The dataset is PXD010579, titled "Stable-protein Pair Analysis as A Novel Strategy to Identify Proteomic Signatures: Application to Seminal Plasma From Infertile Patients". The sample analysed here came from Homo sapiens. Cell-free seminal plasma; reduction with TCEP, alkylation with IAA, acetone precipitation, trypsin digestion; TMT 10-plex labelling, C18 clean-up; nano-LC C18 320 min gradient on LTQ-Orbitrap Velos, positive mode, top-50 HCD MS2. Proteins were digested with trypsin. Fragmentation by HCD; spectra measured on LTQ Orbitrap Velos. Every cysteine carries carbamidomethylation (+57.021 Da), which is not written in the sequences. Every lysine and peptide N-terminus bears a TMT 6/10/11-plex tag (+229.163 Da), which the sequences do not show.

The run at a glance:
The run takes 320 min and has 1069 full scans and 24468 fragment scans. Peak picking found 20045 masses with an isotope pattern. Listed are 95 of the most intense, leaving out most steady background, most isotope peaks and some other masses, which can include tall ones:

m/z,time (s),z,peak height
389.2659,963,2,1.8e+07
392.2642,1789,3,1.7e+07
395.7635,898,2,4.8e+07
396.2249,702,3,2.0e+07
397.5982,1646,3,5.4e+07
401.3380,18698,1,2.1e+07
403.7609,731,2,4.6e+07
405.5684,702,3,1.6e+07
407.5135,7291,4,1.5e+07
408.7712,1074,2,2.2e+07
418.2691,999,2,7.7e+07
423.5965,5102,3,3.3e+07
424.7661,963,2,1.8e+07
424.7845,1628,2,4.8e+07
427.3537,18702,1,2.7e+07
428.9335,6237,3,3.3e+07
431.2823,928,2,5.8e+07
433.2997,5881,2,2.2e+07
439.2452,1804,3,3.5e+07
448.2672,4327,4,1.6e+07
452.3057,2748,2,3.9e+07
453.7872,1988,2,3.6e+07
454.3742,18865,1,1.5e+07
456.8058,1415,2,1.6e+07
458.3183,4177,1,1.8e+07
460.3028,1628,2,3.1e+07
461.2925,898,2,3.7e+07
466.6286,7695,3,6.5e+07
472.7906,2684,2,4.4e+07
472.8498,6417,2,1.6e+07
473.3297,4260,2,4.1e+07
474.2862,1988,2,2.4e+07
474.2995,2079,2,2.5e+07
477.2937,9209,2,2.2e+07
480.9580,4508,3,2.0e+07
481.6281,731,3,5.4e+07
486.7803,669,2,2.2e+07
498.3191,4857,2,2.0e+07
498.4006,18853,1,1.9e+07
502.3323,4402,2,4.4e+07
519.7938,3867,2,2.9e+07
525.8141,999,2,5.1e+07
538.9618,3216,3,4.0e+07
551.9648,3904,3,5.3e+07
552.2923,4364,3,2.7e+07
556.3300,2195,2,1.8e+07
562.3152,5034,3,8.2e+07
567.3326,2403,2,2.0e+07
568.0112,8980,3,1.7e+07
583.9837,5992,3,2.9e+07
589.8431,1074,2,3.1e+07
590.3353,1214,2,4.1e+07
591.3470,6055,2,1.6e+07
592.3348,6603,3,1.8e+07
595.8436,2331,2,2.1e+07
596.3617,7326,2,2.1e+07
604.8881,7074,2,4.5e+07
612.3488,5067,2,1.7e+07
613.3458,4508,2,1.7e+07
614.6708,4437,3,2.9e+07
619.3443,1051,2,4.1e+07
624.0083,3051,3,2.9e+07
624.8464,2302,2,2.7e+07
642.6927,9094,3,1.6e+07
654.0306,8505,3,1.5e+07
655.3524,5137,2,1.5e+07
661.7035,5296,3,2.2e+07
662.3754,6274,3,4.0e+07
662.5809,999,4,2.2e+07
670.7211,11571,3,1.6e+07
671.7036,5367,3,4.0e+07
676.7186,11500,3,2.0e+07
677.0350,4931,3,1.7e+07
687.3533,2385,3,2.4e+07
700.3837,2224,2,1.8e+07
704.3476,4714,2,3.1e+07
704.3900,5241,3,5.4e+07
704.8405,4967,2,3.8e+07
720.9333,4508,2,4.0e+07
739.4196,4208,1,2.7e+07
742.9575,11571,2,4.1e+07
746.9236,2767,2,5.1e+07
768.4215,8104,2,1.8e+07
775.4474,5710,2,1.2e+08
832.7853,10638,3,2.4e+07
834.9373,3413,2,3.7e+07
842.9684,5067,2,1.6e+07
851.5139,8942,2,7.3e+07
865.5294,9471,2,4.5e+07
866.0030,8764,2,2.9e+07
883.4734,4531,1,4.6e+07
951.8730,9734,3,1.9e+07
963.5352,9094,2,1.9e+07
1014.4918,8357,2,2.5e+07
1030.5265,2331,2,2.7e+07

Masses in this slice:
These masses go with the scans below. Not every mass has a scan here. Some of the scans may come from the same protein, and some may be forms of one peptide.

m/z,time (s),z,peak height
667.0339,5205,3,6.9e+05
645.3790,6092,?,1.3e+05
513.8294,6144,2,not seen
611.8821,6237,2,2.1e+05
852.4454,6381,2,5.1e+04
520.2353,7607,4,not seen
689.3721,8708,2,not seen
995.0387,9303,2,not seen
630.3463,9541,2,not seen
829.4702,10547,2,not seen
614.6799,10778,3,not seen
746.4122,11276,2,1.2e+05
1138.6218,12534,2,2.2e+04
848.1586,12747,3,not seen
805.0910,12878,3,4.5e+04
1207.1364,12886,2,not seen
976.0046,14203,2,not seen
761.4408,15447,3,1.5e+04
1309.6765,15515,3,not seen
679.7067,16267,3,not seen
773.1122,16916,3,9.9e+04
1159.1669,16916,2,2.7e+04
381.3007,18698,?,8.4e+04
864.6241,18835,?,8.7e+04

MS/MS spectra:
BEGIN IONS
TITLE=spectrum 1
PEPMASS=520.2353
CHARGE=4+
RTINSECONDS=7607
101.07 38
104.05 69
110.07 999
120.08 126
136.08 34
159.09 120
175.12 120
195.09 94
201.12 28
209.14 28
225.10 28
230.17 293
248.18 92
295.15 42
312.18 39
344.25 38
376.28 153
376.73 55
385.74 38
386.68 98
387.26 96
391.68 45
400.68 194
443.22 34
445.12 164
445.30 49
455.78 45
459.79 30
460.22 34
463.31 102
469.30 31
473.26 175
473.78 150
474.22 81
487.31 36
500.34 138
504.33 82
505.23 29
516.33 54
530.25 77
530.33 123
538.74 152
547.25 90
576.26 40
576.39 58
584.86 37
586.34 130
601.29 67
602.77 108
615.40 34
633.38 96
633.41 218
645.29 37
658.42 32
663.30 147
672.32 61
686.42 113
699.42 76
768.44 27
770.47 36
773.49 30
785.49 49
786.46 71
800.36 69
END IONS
Fragment ions: immonium Q at 101.07 | immonium M at 104.05 | immonium H at 110.07 | immonium F at 120.08 | y1 at 175.12 | internal SH at 225.10 | cleaved tag at 230.17 | y2-17 at 295.15 | y2 at 312.18 | b5-18^2+ at 391.68 | b5^2+ at 400.68 | y3 at 443.22 | b6^2+ at 474.22 | b2 at 505.23 | y4 at 530.25 | b7^2+ at 538.74 | b3 at 576.26 | y5 at 601.29 | b8^2+ at 602.77 | b4-18 at 645.29 | b4 at 663.30 | y6 at 672.32 | b5 at 800.36
Peptide call: DCASHFEQMAAASMHR
Conf.: 99%

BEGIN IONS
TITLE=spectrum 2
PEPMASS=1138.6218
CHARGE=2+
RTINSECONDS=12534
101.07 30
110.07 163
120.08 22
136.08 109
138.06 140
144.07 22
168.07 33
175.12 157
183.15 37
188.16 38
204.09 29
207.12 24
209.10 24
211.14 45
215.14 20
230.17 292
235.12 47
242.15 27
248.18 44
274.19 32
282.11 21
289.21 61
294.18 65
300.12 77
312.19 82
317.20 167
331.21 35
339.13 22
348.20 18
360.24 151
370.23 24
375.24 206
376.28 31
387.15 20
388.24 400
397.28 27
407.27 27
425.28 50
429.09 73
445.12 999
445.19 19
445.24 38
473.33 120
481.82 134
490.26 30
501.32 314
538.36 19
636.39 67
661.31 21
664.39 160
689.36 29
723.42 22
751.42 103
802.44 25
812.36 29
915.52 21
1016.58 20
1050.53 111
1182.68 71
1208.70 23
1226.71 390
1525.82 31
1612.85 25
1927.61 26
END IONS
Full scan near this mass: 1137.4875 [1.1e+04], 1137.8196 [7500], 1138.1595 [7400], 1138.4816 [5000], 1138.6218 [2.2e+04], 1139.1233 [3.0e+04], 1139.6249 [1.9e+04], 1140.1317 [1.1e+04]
Fragment ions: immonium Q at 101.07 | immonium Y at 136.08 | y1 at 175.12 | internal PL-28 at 183.15 | internal PL at 211.14 | internal LT at 215.14 | cleaved tag at 230.17 | internal LQ at 242.15 | y2 at 274.19 | internal PSD-18 at 282.11 | a1 at 289.21 | internal PLT-18 at 294.18 | internal PSD at 300.12 | internal PLT at 312.19 | b1 at 317.20 | a2 at 360.24 | b2-18 at 370.23 | y3 at 375.24 | internal SPSD at 387.15 | b2 at 388.24 | internal PLTL at 425.28 | a3 at 473.33 | y4 at 490.26 | b3 at 501.32 | internal PLTLL at 538.36 | a4 at 636.39 | b4 at 664.39 | y6 at 689.36 | a5 at 723.42 | b5 at 751.42 | y7 at 802.44 | y8 at 915.52 | y9 at 1016.58 | b8 at 1050.53 | y11-18 at 1208.70 | y11 at 1226.71 | y14 at 1525.82 | y15 at 1612.85
Peptide call: SALYSPSDPLTLLQADTVR
Conf.: 99%

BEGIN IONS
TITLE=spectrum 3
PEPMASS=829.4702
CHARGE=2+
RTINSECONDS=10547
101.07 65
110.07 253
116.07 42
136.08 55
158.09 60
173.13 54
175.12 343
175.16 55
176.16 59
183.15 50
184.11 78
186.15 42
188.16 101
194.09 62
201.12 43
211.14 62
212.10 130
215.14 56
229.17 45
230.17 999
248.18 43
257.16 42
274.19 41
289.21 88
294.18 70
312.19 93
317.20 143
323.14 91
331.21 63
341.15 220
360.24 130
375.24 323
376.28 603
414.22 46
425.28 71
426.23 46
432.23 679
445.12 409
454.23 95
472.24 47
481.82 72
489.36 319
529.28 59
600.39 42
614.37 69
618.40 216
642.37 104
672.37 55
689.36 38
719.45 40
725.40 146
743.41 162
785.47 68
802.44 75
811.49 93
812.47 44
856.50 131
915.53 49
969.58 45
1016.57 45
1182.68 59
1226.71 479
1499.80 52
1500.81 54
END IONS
Against scan 2, this peptide measures about 618.30 Da lighter. Shared peaks include scan 2's y1, y2, y3, y6, y7, y8, y9 and y11. Moved by the same mass: scan 2's b8 to 432.23 (b2 here).
Fragment ions: immonium Q at 101.07 | y1-17 at 158.09 | y1 at 175.12 | cleaved tag at 230.17 | y2-17 at 257.16 | y2 at 274.19 | a1 at 289.21 | internal PLT-18 at 294.18 | internal PLT at 312.19 | b1 at 317.20 | y3 at 375.24 | b2-18 at 414.22 | internal PLTL at 425.28 | b2 at 432.23 | b3 at 529.28 | a4 at 614.37 | b4 at 642.37 | y6 at 689.36 | b5-18 at 725.40 | b5 at 743.41 | y7 at 802.44 | b6 at 856.50 | y8 at 915.53 | b7 at 969.58 | y9 at 1016.57 | y11 at 1226.71
Peptide call: SDPLTLLQADTVR
Conf.: 99%

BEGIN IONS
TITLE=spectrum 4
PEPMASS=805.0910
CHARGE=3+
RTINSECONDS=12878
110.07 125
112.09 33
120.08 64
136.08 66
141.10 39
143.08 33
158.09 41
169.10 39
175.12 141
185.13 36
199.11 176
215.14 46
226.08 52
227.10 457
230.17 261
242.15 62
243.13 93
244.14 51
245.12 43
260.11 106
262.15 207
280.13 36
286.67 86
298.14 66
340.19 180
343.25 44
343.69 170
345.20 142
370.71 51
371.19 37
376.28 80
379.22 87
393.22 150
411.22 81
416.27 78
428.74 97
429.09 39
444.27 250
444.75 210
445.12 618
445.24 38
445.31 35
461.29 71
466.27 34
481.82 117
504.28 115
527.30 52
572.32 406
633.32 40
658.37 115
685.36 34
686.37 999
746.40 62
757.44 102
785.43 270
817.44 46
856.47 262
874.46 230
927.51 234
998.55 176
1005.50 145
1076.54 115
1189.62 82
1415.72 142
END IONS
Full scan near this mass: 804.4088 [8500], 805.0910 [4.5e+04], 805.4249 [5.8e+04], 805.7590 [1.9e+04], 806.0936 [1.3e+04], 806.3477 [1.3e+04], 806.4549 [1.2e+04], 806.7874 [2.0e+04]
Fragment ions: immonium R-17 at 112.09 | internal AP-28 at 141.10 | internal AA at 143.08 | y1-17 at 158.09 | internal AP at 169.10 | y1 at 175.12 | internal LA at 185.13 | internal PE-28 at 199.11 | internal EL-28 at 215.14 | internal PE at 227.10 | cleaved tag at 230.17 | internal VAA at 242.15 | internal EL at 243.13 | y2-18 at 244.14 | y2-17 at 245.12 | internal AMG at 260.11 | y2 at 262.15 | internal APE-18 at 280.13 | internal APE at 298.14 | internal PEL at 340.19 | b1 at 345.20 | internal GALE at 371.19 | internal APEL at 411.22 | a2 at 416.27 | b2 at 444.27 | y4 at 504.28 | b3 at 572.32 | y5 at 633.32 | a4 at 658.37 | b4 at 686.37 | y6 at 746.40 | a5 at 757.44 | b5 at 785.43 | y7 at 817.44 | b6 at 856.47 | y8 at 874.46 | b7 at 927.51 | b8 at 998.55 | y9 at 1005.50 | y10 at 1076.54 | y11 at 1189.62 | y13 at 1415.72
Peptide call: DVQNVAAAPELAMGALELESR
Conf.: 99%

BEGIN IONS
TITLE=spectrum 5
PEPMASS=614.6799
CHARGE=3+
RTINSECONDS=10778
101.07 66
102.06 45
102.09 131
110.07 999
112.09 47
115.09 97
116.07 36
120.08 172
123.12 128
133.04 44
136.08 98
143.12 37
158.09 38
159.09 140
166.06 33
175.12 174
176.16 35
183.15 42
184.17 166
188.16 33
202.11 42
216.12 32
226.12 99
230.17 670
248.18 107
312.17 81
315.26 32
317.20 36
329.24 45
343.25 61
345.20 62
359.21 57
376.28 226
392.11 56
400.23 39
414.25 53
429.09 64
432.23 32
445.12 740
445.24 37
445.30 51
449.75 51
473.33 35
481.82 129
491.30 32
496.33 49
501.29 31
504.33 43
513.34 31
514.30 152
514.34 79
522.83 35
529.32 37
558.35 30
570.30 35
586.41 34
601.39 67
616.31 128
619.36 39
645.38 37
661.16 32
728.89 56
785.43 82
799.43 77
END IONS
Fragment ions: no assignments
Peptide call: unknown

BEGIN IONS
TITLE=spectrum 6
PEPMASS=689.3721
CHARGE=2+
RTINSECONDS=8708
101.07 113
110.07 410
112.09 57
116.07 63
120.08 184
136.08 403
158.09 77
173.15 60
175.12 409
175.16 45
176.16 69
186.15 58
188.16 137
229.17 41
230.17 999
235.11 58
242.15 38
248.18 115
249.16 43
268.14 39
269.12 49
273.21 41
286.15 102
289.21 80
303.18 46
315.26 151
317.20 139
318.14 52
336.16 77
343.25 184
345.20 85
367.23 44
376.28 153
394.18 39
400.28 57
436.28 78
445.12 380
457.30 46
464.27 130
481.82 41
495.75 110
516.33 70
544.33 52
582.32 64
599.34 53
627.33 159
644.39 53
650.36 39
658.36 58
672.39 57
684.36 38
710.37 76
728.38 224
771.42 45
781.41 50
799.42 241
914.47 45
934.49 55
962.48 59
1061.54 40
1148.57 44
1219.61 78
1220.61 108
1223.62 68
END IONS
Fragment ions: immonium Q at 101.07 | immonium R-17 at 112.09 | immonium F at 120.08 | immonium Y at 136.08 | y1-17 at 158.09 | y1 at 175.12 | cleaved tag at 230.17 | y2-17 at 286.15 | a1 at 289.21 | y2 at 303.18 | b1 at 317.20 | internal YTA-18 at 318.14 | internal YTA at 336.16 | a2 at 436.28 | b2 at 464.27 | a3 at 599.34 | b3 at 627.33 | y5 at 650.36 | b4-18 at 710.37 | b4 at 728.38 | a5 at 771.42 | b5-18 at 781.41 | b5 at 799.42 | y7 at 914.47 | a6 at 934.49 | b6 at 962.48 | y8 at 1061.54
Peptide call: SFYTAYLQR
Conf.: 99%

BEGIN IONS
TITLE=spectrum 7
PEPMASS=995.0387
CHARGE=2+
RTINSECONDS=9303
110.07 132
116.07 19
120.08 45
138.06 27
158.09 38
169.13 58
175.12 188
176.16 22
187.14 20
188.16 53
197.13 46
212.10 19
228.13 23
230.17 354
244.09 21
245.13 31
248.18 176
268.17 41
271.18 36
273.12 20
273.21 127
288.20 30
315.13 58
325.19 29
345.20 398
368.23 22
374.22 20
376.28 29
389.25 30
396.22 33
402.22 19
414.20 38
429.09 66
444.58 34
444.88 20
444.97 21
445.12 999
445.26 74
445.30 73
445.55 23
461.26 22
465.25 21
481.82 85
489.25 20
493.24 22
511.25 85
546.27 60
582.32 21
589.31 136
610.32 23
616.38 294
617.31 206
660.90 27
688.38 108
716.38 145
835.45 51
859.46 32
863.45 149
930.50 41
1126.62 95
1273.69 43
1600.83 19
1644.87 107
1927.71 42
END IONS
Fragment ions: immonium F at 120.08 | y1-17 at 158.09 | y1 at 175.12 | internal GAV at 228.13 | cleaved tag at 230.17 | internal GAD at 244.09 | internal PVA at 268.17 | y2-17 at 271.18 | internal GSGA at 273.12 | y2 at 288.20 | internal AGAD at 315.13 | internal PVAG at 325.19 | b1 at 345.20 | a2 at 374.22 | y3 at 389.25 | internal PVAGA at 396.22 | b2 at 402.22 | internal ADVQ at 414.20 | a3 at 461.26 | b3 at 489.25 | internal PVAGAD at 511.25 | b4 at 546.27 | a5 at 589.31 | y5 at 616.38 | b5 at 617.31 | a6 at 688.38 | b6 at 716.38 | a7 at 835.45 | y8 at 859.46 | b7 at 863.45 | y9 at 930.50 | y11 at 1126.62 | y12 at 1273.69 | b15 at 1600.83 | y17 at 1644.87
Peptide call: N(deam)GSGAVFPVAGADVQTLR
Conf.: 99%

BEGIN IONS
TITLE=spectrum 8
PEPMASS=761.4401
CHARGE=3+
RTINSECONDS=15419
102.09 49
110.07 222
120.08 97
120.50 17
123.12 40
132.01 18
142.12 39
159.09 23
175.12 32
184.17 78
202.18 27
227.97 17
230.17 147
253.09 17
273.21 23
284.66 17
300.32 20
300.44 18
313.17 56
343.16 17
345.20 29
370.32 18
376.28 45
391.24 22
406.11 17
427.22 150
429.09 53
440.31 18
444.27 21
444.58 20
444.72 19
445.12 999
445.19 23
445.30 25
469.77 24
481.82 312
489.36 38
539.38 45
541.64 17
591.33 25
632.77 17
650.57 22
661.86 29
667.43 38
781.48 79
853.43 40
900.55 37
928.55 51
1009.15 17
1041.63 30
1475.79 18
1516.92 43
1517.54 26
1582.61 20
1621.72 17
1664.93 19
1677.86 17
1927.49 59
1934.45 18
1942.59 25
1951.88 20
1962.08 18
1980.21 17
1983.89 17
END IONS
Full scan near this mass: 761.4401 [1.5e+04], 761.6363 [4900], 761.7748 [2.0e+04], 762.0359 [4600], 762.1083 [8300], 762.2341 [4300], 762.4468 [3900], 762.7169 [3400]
Fragment ions: immonium H at 110.07 | immonium F at 120.08 | immonium W at 159.09 | cleaved tag at 230.17 | y1 at 376.28 | b2 at 440.31 | y2 at 489.36 | b3 at 539.38 | b4 at 667.43 | b5 at 781.48 | a6 at 900.55 | b6 at 928.55 | b7 at 1041.63
Peptide call: PLVQNFLHSVNEWLK
Conf.: 95%

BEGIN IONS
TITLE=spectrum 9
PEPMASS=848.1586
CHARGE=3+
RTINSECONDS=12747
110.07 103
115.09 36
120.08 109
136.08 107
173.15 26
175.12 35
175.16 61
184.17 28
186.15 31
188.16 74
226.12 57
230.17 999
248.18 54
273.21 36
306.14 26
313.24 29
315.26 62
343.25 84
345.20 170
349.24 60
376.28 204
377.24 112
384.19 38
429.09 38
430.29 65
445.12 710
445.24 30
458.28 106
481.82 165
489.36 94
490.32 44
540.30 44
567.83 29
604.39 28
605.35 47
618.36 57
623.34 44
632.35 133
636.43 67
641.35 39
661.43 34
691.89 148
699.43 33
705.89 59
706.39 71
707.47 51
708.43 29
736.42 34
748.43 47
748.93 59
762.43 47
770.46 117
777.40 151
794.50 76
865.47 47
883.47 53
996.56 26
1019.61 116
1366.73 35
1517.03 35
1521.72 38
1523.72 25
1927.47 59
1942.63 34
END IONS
Fragment ions: immonium F at 120.08 | cleaved tag at 230.17 | internal SAF at 306.14 | b1 at 345.20 | y1 at 376.28 | internal PQSA at 384.19 | a2 at 430.29 | b2 at 458.28 | y2 at 489.36 | b6^2+ at 567.83 | b3 at 605.35 | b7^2+ at 632.35 | y3 at 636.43 | b8^2+ at 705.89 | b8^2+ iso1 at 706.39 | y4 at 707.47 | b9^2+ at 762.43 | b5 at 777.40 | y5 at 794.50 | y7 at 1019.61
Peptide call: DLFGDKEFLPQSAFLK
Conf.: 99%

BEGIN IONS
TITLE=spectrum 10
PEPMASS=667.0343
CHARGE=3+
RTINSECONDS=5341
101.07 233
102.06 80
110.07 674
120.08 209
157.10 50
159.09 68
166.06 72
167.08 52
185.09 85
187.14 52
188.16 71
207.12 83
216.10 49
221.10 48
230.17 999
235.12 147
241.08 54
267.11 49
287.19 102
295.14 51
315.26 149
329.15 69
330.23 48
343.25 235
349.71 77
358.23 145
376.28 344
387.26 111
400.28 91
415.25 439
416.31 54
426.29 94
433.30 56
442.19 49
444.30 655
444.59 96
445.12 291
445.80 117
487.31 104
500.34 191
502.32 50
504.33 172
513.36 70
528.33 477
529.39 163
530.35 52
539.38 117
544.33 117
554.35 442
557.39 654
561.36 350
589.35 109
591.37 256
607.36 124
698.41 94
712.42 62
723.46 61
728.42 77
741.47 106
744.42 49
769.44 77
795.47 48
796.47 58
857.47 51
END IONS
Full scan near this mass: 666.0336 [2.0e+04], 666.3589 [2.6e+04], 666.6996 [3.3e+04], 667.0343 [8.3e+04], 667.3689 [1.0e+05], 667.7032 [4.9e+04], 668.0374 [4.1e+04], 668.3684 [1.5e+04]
Fragment ions: no assignments
Peptide call: unassigned

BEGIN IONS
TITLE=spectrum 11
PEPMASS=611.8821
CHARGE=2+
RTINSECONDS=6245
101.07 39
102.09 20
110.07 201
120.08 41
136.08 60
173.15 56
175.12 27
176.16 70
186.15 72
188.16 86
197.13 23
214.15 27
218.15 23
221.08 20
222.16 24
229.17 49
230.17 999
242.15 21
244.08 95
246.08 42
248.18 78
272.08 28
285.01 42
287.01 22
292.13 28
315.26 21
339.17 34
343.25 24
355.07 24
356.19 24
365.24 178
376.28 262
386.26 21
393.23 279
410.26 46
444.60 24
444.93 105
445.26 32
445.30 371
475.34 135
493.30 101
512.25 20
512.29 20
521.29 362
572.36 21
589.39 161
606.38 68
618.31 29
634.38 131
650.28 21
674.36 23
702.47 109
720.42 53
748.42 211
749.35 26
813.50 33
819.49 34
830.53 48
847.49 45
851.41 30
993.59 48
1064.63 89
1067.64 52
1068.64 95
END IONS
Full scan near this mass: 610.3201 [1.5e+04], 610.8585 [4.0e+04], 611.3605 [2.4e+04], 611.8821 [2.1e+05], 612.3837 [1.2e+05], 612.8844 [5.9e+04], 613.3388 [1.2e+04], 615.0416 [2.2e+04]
Fragment ions: immonium Q at 101.07 | immonium Y at 136.08 | cleaved tag at 230.17 | internal GAQV at 356.19 | a1 at 365.24 | y1 at 376.28 | b1 at 393.23 | y2 at 475.34 | a3 at 493.30 | b3 at 521.29 | y4 at 702.47 | a5 at 720.42 | b5 at 748.42 | y6-17 at 813.50 | a6 at 819.49 | y6 at 830.53 | b6 at 847.49
Peptide call: YGAQVVK
Conf.: 60%

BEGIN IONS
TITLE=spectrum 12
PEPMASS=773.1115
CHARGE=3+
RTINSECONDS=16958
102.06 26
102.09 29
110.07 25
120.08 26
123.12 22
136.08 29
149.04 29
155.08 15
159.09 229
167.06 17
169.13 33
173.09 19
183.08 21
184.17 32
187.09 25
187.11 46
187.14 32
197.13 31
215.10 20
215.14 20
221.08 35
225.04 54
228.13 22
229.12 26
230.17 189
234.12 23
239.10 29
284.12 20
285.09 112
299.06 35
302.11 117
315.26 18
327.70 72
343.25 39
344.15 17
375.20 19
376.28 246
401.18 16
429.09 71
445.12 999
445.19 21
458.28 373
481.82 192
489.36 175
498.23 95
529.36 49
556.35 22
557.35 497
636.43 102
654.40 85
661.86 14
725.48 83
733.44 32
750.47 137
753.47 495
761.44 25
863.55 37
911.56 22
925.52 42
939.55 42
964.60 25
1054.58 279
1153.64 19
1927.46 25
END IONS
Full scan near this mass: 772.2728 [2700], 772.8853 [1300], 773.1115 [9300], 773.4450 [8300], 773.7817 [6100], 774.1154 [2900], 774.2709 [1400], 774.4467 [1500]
Fragment ions: immonium E at 102.06 | immonium F at 120.08 | internal AT-18 at 155.08 | immonium W at 159.09 | internal VP-28 at 169.13 | internal AT at 173.09 | internal DV-28 at 187.11 | internal TL-28 at 187.14 | internal VP at 197.13 | internal DV at 215.10 | internal TL at 215.14 | internal LN at 228.13 | internal VE at 229.12 | cleaved tag at 230.17 | internal WD at 302.11 | a1 at 315.26 | b1 at 343.25 | internal DVE at 344.15 | internal LNF at 375.20 | y1 at 376.28 | internal VWD at 401.18 | b2 at 458.28 | y2 at 489.36 | internal PVWD at 498.23 | a3 at 529.36 | b3 at 557.35 | y3 at 636.43 | b4 at 654.40 | a5 at 725.48 | y4-17 at 733.44 | y4 at 750.47 | b5 at 753.47 | y5 at 863.55 | a6 at 911.56 | b6 at 939.55 | y6 at 964.60 | b7 at 1054.58 | b8 at 1153.64
Peptide call: LDVPVWDVEATLNFLK
Conf.: 99%

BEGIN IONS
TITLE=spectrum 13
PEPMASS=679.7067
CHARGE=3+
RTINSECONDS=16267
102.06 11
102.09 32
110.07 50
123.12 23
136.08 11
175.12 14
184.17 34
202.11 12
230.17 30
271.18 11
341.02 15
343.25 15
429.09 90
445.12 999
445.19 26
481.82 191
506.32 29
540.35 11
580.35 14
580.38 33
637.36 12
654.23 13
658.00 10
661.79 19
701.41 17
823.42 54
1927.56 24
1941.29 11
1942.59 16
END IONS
Fragment ions: immonium E at 102.06 | immonium H at 110.07 | immonium Y at 136.08 | y1 at 175.12 | cleaved tag at 230.17 | y2-17 at 271.18 | b1 at 343.25 | b2 at 506.32 | b3 at 637.36 | y5 at 701.41 | b5 at 823.42
Peptide call: IYMADLESALHYILR
Conf.: 90%

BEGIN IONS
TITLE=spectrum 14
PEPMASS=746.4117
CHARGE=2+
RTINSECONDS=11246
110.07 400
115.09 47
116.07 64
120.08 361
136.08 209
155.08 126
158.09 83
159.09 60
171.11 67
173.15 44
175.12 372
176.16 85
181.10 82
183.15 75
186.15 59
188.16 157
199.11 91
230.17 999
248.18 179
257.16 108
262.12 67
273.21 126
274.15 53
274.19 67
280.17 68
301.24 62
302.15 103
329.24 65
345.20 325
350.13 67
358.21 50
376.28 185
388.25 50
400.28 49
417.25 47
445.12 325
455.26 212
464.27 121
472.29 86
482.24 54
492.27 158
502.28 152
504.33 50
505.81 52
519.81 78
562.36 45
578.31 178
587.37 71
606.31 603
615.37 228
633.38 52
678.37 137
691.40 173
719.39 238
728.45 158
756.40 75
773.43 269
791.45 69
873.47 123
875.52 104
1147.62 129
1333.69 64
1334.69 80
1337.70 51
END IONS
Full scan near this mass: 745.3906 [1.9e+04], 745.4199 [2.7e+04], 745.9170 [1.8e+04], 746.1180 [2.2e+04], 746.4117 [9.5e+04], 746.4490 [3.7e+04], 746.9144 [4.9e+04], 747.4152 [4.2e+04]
Fragment ions: immonium F at 120.08 | y1-17 at 158.09 | y1 at 175.12 | cleaved tag at 230.17 | y2-17 at 257.16 | y2 at 274.19 | internal PGF at 302.15 | b1 at 345.20 | y3-17 at 358.21 | y4-17 at 455.26 | a2 at 464.27 | y4 at 472.29 | b2 at 492.27 | a3 at 578.31 | b3 at 606.31 | a4 at 691.40 | b4 at 719.39 | y7-17 at 756.40 | y7 at 773.43 | b6 at 873.47 | y10 at 1147.62
Peptide call: DFNIPGFPTVR
Conf.: 99%

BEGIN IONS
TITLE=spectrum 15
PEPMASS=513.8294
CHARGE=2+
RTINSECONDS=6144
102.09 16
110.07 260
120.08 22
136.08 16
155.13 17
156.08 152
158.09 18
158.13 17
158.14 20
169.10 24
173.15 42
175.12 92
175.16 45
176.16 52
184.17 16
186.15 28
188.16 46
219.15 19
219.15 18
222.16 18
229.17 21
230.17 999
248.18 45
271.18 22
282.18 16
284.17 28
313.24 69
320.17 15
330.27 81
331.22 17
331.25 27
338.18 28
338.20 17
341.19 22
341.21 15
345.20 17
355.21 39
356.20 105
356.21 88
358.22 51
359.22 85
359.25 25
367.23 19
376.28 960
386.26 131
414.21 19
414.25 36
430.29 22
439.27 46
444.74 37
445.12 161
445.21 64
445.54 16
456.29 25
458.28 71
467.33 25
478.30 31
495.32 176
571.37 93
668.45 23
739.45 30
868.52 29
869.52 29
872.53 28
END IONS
Fragment ions: y1-17 at 158.09 | y1 at 175.12 | cleaved tag at 230.17 | y2-17 at 271.18 | a1 at 331.22 | b1 at 359.22 | a2 at 430.29 | y4-17 at 439.27 | y4 at 456.29 | b2 at 458.28 | b3 at 571.37 | y6 at 668.45 | b5 at 739.45
Peptide call: EVLPAIR
Conf.: 90%

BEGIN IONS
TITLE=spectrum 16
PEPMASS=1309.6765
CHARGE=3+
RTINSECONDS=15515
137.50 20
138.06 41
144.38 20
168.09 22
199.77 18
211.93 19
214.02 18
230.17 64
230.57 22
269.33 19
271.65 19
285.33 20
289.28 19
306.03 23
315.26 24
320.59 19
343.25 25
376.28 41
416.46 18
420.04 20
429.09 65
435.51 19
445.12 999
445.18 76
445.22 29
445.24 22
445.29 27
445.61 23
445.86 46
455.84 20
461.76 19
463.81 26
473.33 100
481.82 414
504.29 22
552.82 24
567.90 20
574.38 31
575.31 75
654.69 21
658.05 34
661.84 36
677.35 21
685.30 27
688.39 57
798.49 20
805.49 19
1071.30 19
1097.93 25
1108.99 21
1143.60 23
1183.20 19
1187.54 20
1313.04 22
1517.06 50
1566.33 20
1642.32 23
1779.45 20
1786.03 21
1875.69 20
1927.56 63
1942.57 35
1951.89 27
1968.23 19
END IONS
Fragment ions: no assignments
Peptide call: no reliable match

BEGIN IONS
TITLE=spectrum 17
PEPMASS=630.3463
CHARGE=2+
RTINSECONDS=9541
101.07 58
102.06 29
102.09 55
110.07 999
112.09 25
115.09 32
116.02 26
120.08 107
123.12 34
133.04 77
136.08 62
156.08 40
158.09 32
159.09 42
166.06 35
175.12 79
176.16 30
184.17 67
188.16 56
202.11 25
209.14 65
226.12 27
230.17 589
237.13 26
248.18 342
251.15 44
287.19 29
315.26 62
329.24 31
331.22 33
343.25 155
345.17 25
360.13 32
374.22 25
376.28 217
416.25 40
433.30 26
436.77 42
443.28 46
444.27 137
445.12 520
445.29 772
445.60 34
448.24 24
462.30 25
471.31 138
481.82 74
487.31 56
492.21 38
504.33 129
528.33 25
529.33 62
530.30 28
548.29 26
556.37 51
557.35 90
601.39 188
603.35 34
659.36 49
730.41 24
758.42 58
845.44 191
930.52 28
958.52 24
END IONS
Fragment ions: immonium Q at 101.07 | immonium E at 102.06 | immonium R-17 at 112.09 | y1-17 at 158.09 | y1 at 175.12 | cleaved tag at 230.17 | b1 at 287.19 | y5 at 530.30 | y6 at 659.36 | y8 at 845.44
Peptide call: GQVSEGGQLR
Conf.: 35%

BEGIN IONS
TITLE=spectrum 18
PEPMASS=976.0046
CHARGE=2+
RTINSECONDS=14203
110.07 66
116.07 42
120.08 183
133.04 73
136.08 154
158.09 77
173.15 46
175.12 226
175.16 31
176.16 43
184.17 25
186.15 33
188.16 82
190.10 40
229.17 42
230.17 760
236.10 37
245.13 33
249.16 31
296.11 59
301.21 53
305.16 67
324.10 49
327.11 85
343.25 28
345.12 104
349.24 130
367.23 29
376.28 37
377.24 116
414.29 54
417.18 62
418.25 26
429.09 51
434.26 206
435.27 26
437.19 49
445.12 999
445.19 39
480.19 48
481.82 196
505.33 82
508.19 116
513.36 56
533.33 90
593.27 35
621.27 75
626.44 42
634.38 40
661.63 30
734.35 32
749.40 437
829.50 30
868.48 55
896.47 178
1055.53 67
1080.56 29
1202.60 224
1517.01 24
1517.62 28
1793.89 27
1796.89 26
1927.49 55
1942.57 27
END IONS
Fragment ions: immonium F at 120.08 | immonium C(cam) at 133.04 | immonium Y at 136.08 | y1-17 at 158.09 | y1 at 175.12 | cleaved tag at 230.17 | y2-17 at 305.16 | internal PSC-18 at 327.11 | internal PSC at 345.12 | a1 at 349.24 | b1 at 377.24 | y3-17 at 418.25 | b2 at 434.26 | y3 at 435.27 | internal CYL at 437.19 | a3 at 505.33 | internal PSCY at 508.19 | b3 at 533.33 | internal PSCYL at 621.27 | b4 at 634.38 | internal PSCYLL at 734.35 | b5 at 749.40 | a6 at 868.48 | b6 at 896.47 | y8 at 1055.53 | b8 at 1080.56 | y9 at 1202.60
Peptide call: FGVTDFPSCYLLFR
Conf.: 99%

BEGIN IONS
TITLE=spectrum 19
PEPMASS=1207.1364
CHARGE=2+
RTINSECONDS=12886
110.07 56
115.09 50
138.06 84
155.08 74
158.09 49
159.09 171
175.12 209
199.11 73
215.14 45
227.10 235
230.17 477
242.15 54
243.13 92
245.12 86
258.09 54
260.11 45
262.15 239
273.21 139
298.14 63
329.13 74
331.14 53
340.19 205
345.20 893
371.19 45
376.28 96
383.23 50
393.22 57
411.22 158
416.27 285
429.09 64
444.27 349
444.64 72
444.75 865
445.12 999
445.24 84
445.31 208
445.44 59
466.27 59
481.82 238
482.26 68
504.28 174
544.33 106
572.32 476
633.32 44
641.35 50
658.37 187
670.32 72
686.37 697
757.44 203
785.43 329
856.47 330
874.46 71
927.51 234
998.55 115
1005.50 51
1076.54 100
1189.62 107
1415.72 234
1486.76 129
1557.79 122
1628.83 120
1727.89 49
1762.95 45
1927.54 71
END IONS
The same neutral mass as scan 4, at another charge and at about the same time. The peaks in common include that scan's y2, y4, y5, y8, y9, y10, y11 and y13.
Fragment ions: y1-17 at 158.09 | y1 at 175.12 | internal PE-28 at 199.11 | internal EL-28 at 215.14 | internal PE at 227.10 | cleaved tag at 230.17 | internal VAA at 242.15 | internal EL at 243.13 | y2-17 at 245.12 | internal AMG at 260.11 | y2 at 262.15 | internal APE at 298.14 | internal AMGA at 331.14 | internal PEL at 340.19 | b1 at 345.20 | internal GALE at 371.19 | internal APEL at 411.22 | a2 at 416.27 | b2 at 444.27 | y4 at 504.28 | a3 at 544.33 | b3 at 572.32 | y5 at 633.32 | a4 at 658.37 | b4 at 686.37 | a5 at 757.44 | b5 at 785.43 | b6 at 856.47 | y8 at 874.46 | b7 at 927.51 | b8 at 998.55 | y9 at 1005.50 | y10 at 1076.54 | y11 at 1189.62 | y13 at 1415.72 | y14 at 1486.76 | y15 at 1557.79 | y16 at 1628.83 | y17 at 1727.89
Peptide call: DVQNVAAAPELAMGALELESR
Conf.: 99%

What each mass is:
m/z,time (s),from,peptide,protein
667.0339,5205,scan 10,unknown,-
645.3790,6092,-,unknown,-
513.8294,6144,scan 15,EVLPAIR,QSOX1
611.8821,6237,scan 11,YGAQVVK (uncertain),-
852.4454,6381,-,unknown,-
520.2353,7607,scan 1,DCASHFEQMAAASMHR,QSOX1
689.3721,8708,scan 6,SFYTAYLQR,QSOX1
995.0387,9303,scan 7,N(deam)GSGAVFPVAGADVQTLR,QSOX1
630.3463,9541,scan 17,GQVSEGGQLR (only a guess),"SNX27, if the peptide is right"
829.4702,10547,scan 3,SDPLTLLQADTVR,QSOX1
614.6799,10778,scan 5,unknown,-
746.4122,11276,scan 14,DFNIPGFPTVR,QSOX1
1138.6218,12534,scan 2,SALYSPSDPLTLLQADTVR,QSOX1
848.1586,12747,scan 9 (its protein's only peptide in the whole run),DLFGDKEFLPQSAFLK,LIPA (rests on one peptide)
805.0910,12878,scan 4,DVQNVAAAPELAMGALELESR,QSOX1
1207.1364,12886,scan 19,DVQNVAAAPELAMGALELESR,QSOX1
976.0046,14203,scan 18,FGVTDFPSCYLLFR,QSOX1
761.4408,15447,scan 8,PLVQNFLHSVNEWLK,QSOX1
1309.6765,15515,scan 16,unknown,-
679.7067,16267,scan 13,IYMADLESALHYILR,QSOX1
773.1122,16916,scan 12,LDVPVWDVEATLNFLK,QSOX1
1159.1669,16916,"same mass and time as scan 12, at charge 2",LDVPVWDVEATLNFLK,QSOX1
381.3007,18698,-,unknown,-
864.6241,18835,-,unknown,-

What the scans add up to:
- Scans 1, 2, 3, 4, 6, 7, 8, 12, 13, 14, 15, 18 and 19: 12 peptides of Sulfhydryl oxidase 1 (QSOX1, O00391). These scans cover residues 33-51, 112-122, 130-147, 229-242, 257-265, 299-313, 345-359, 434-440, 451-466, 517-532 and 554-574 of its 747 residues.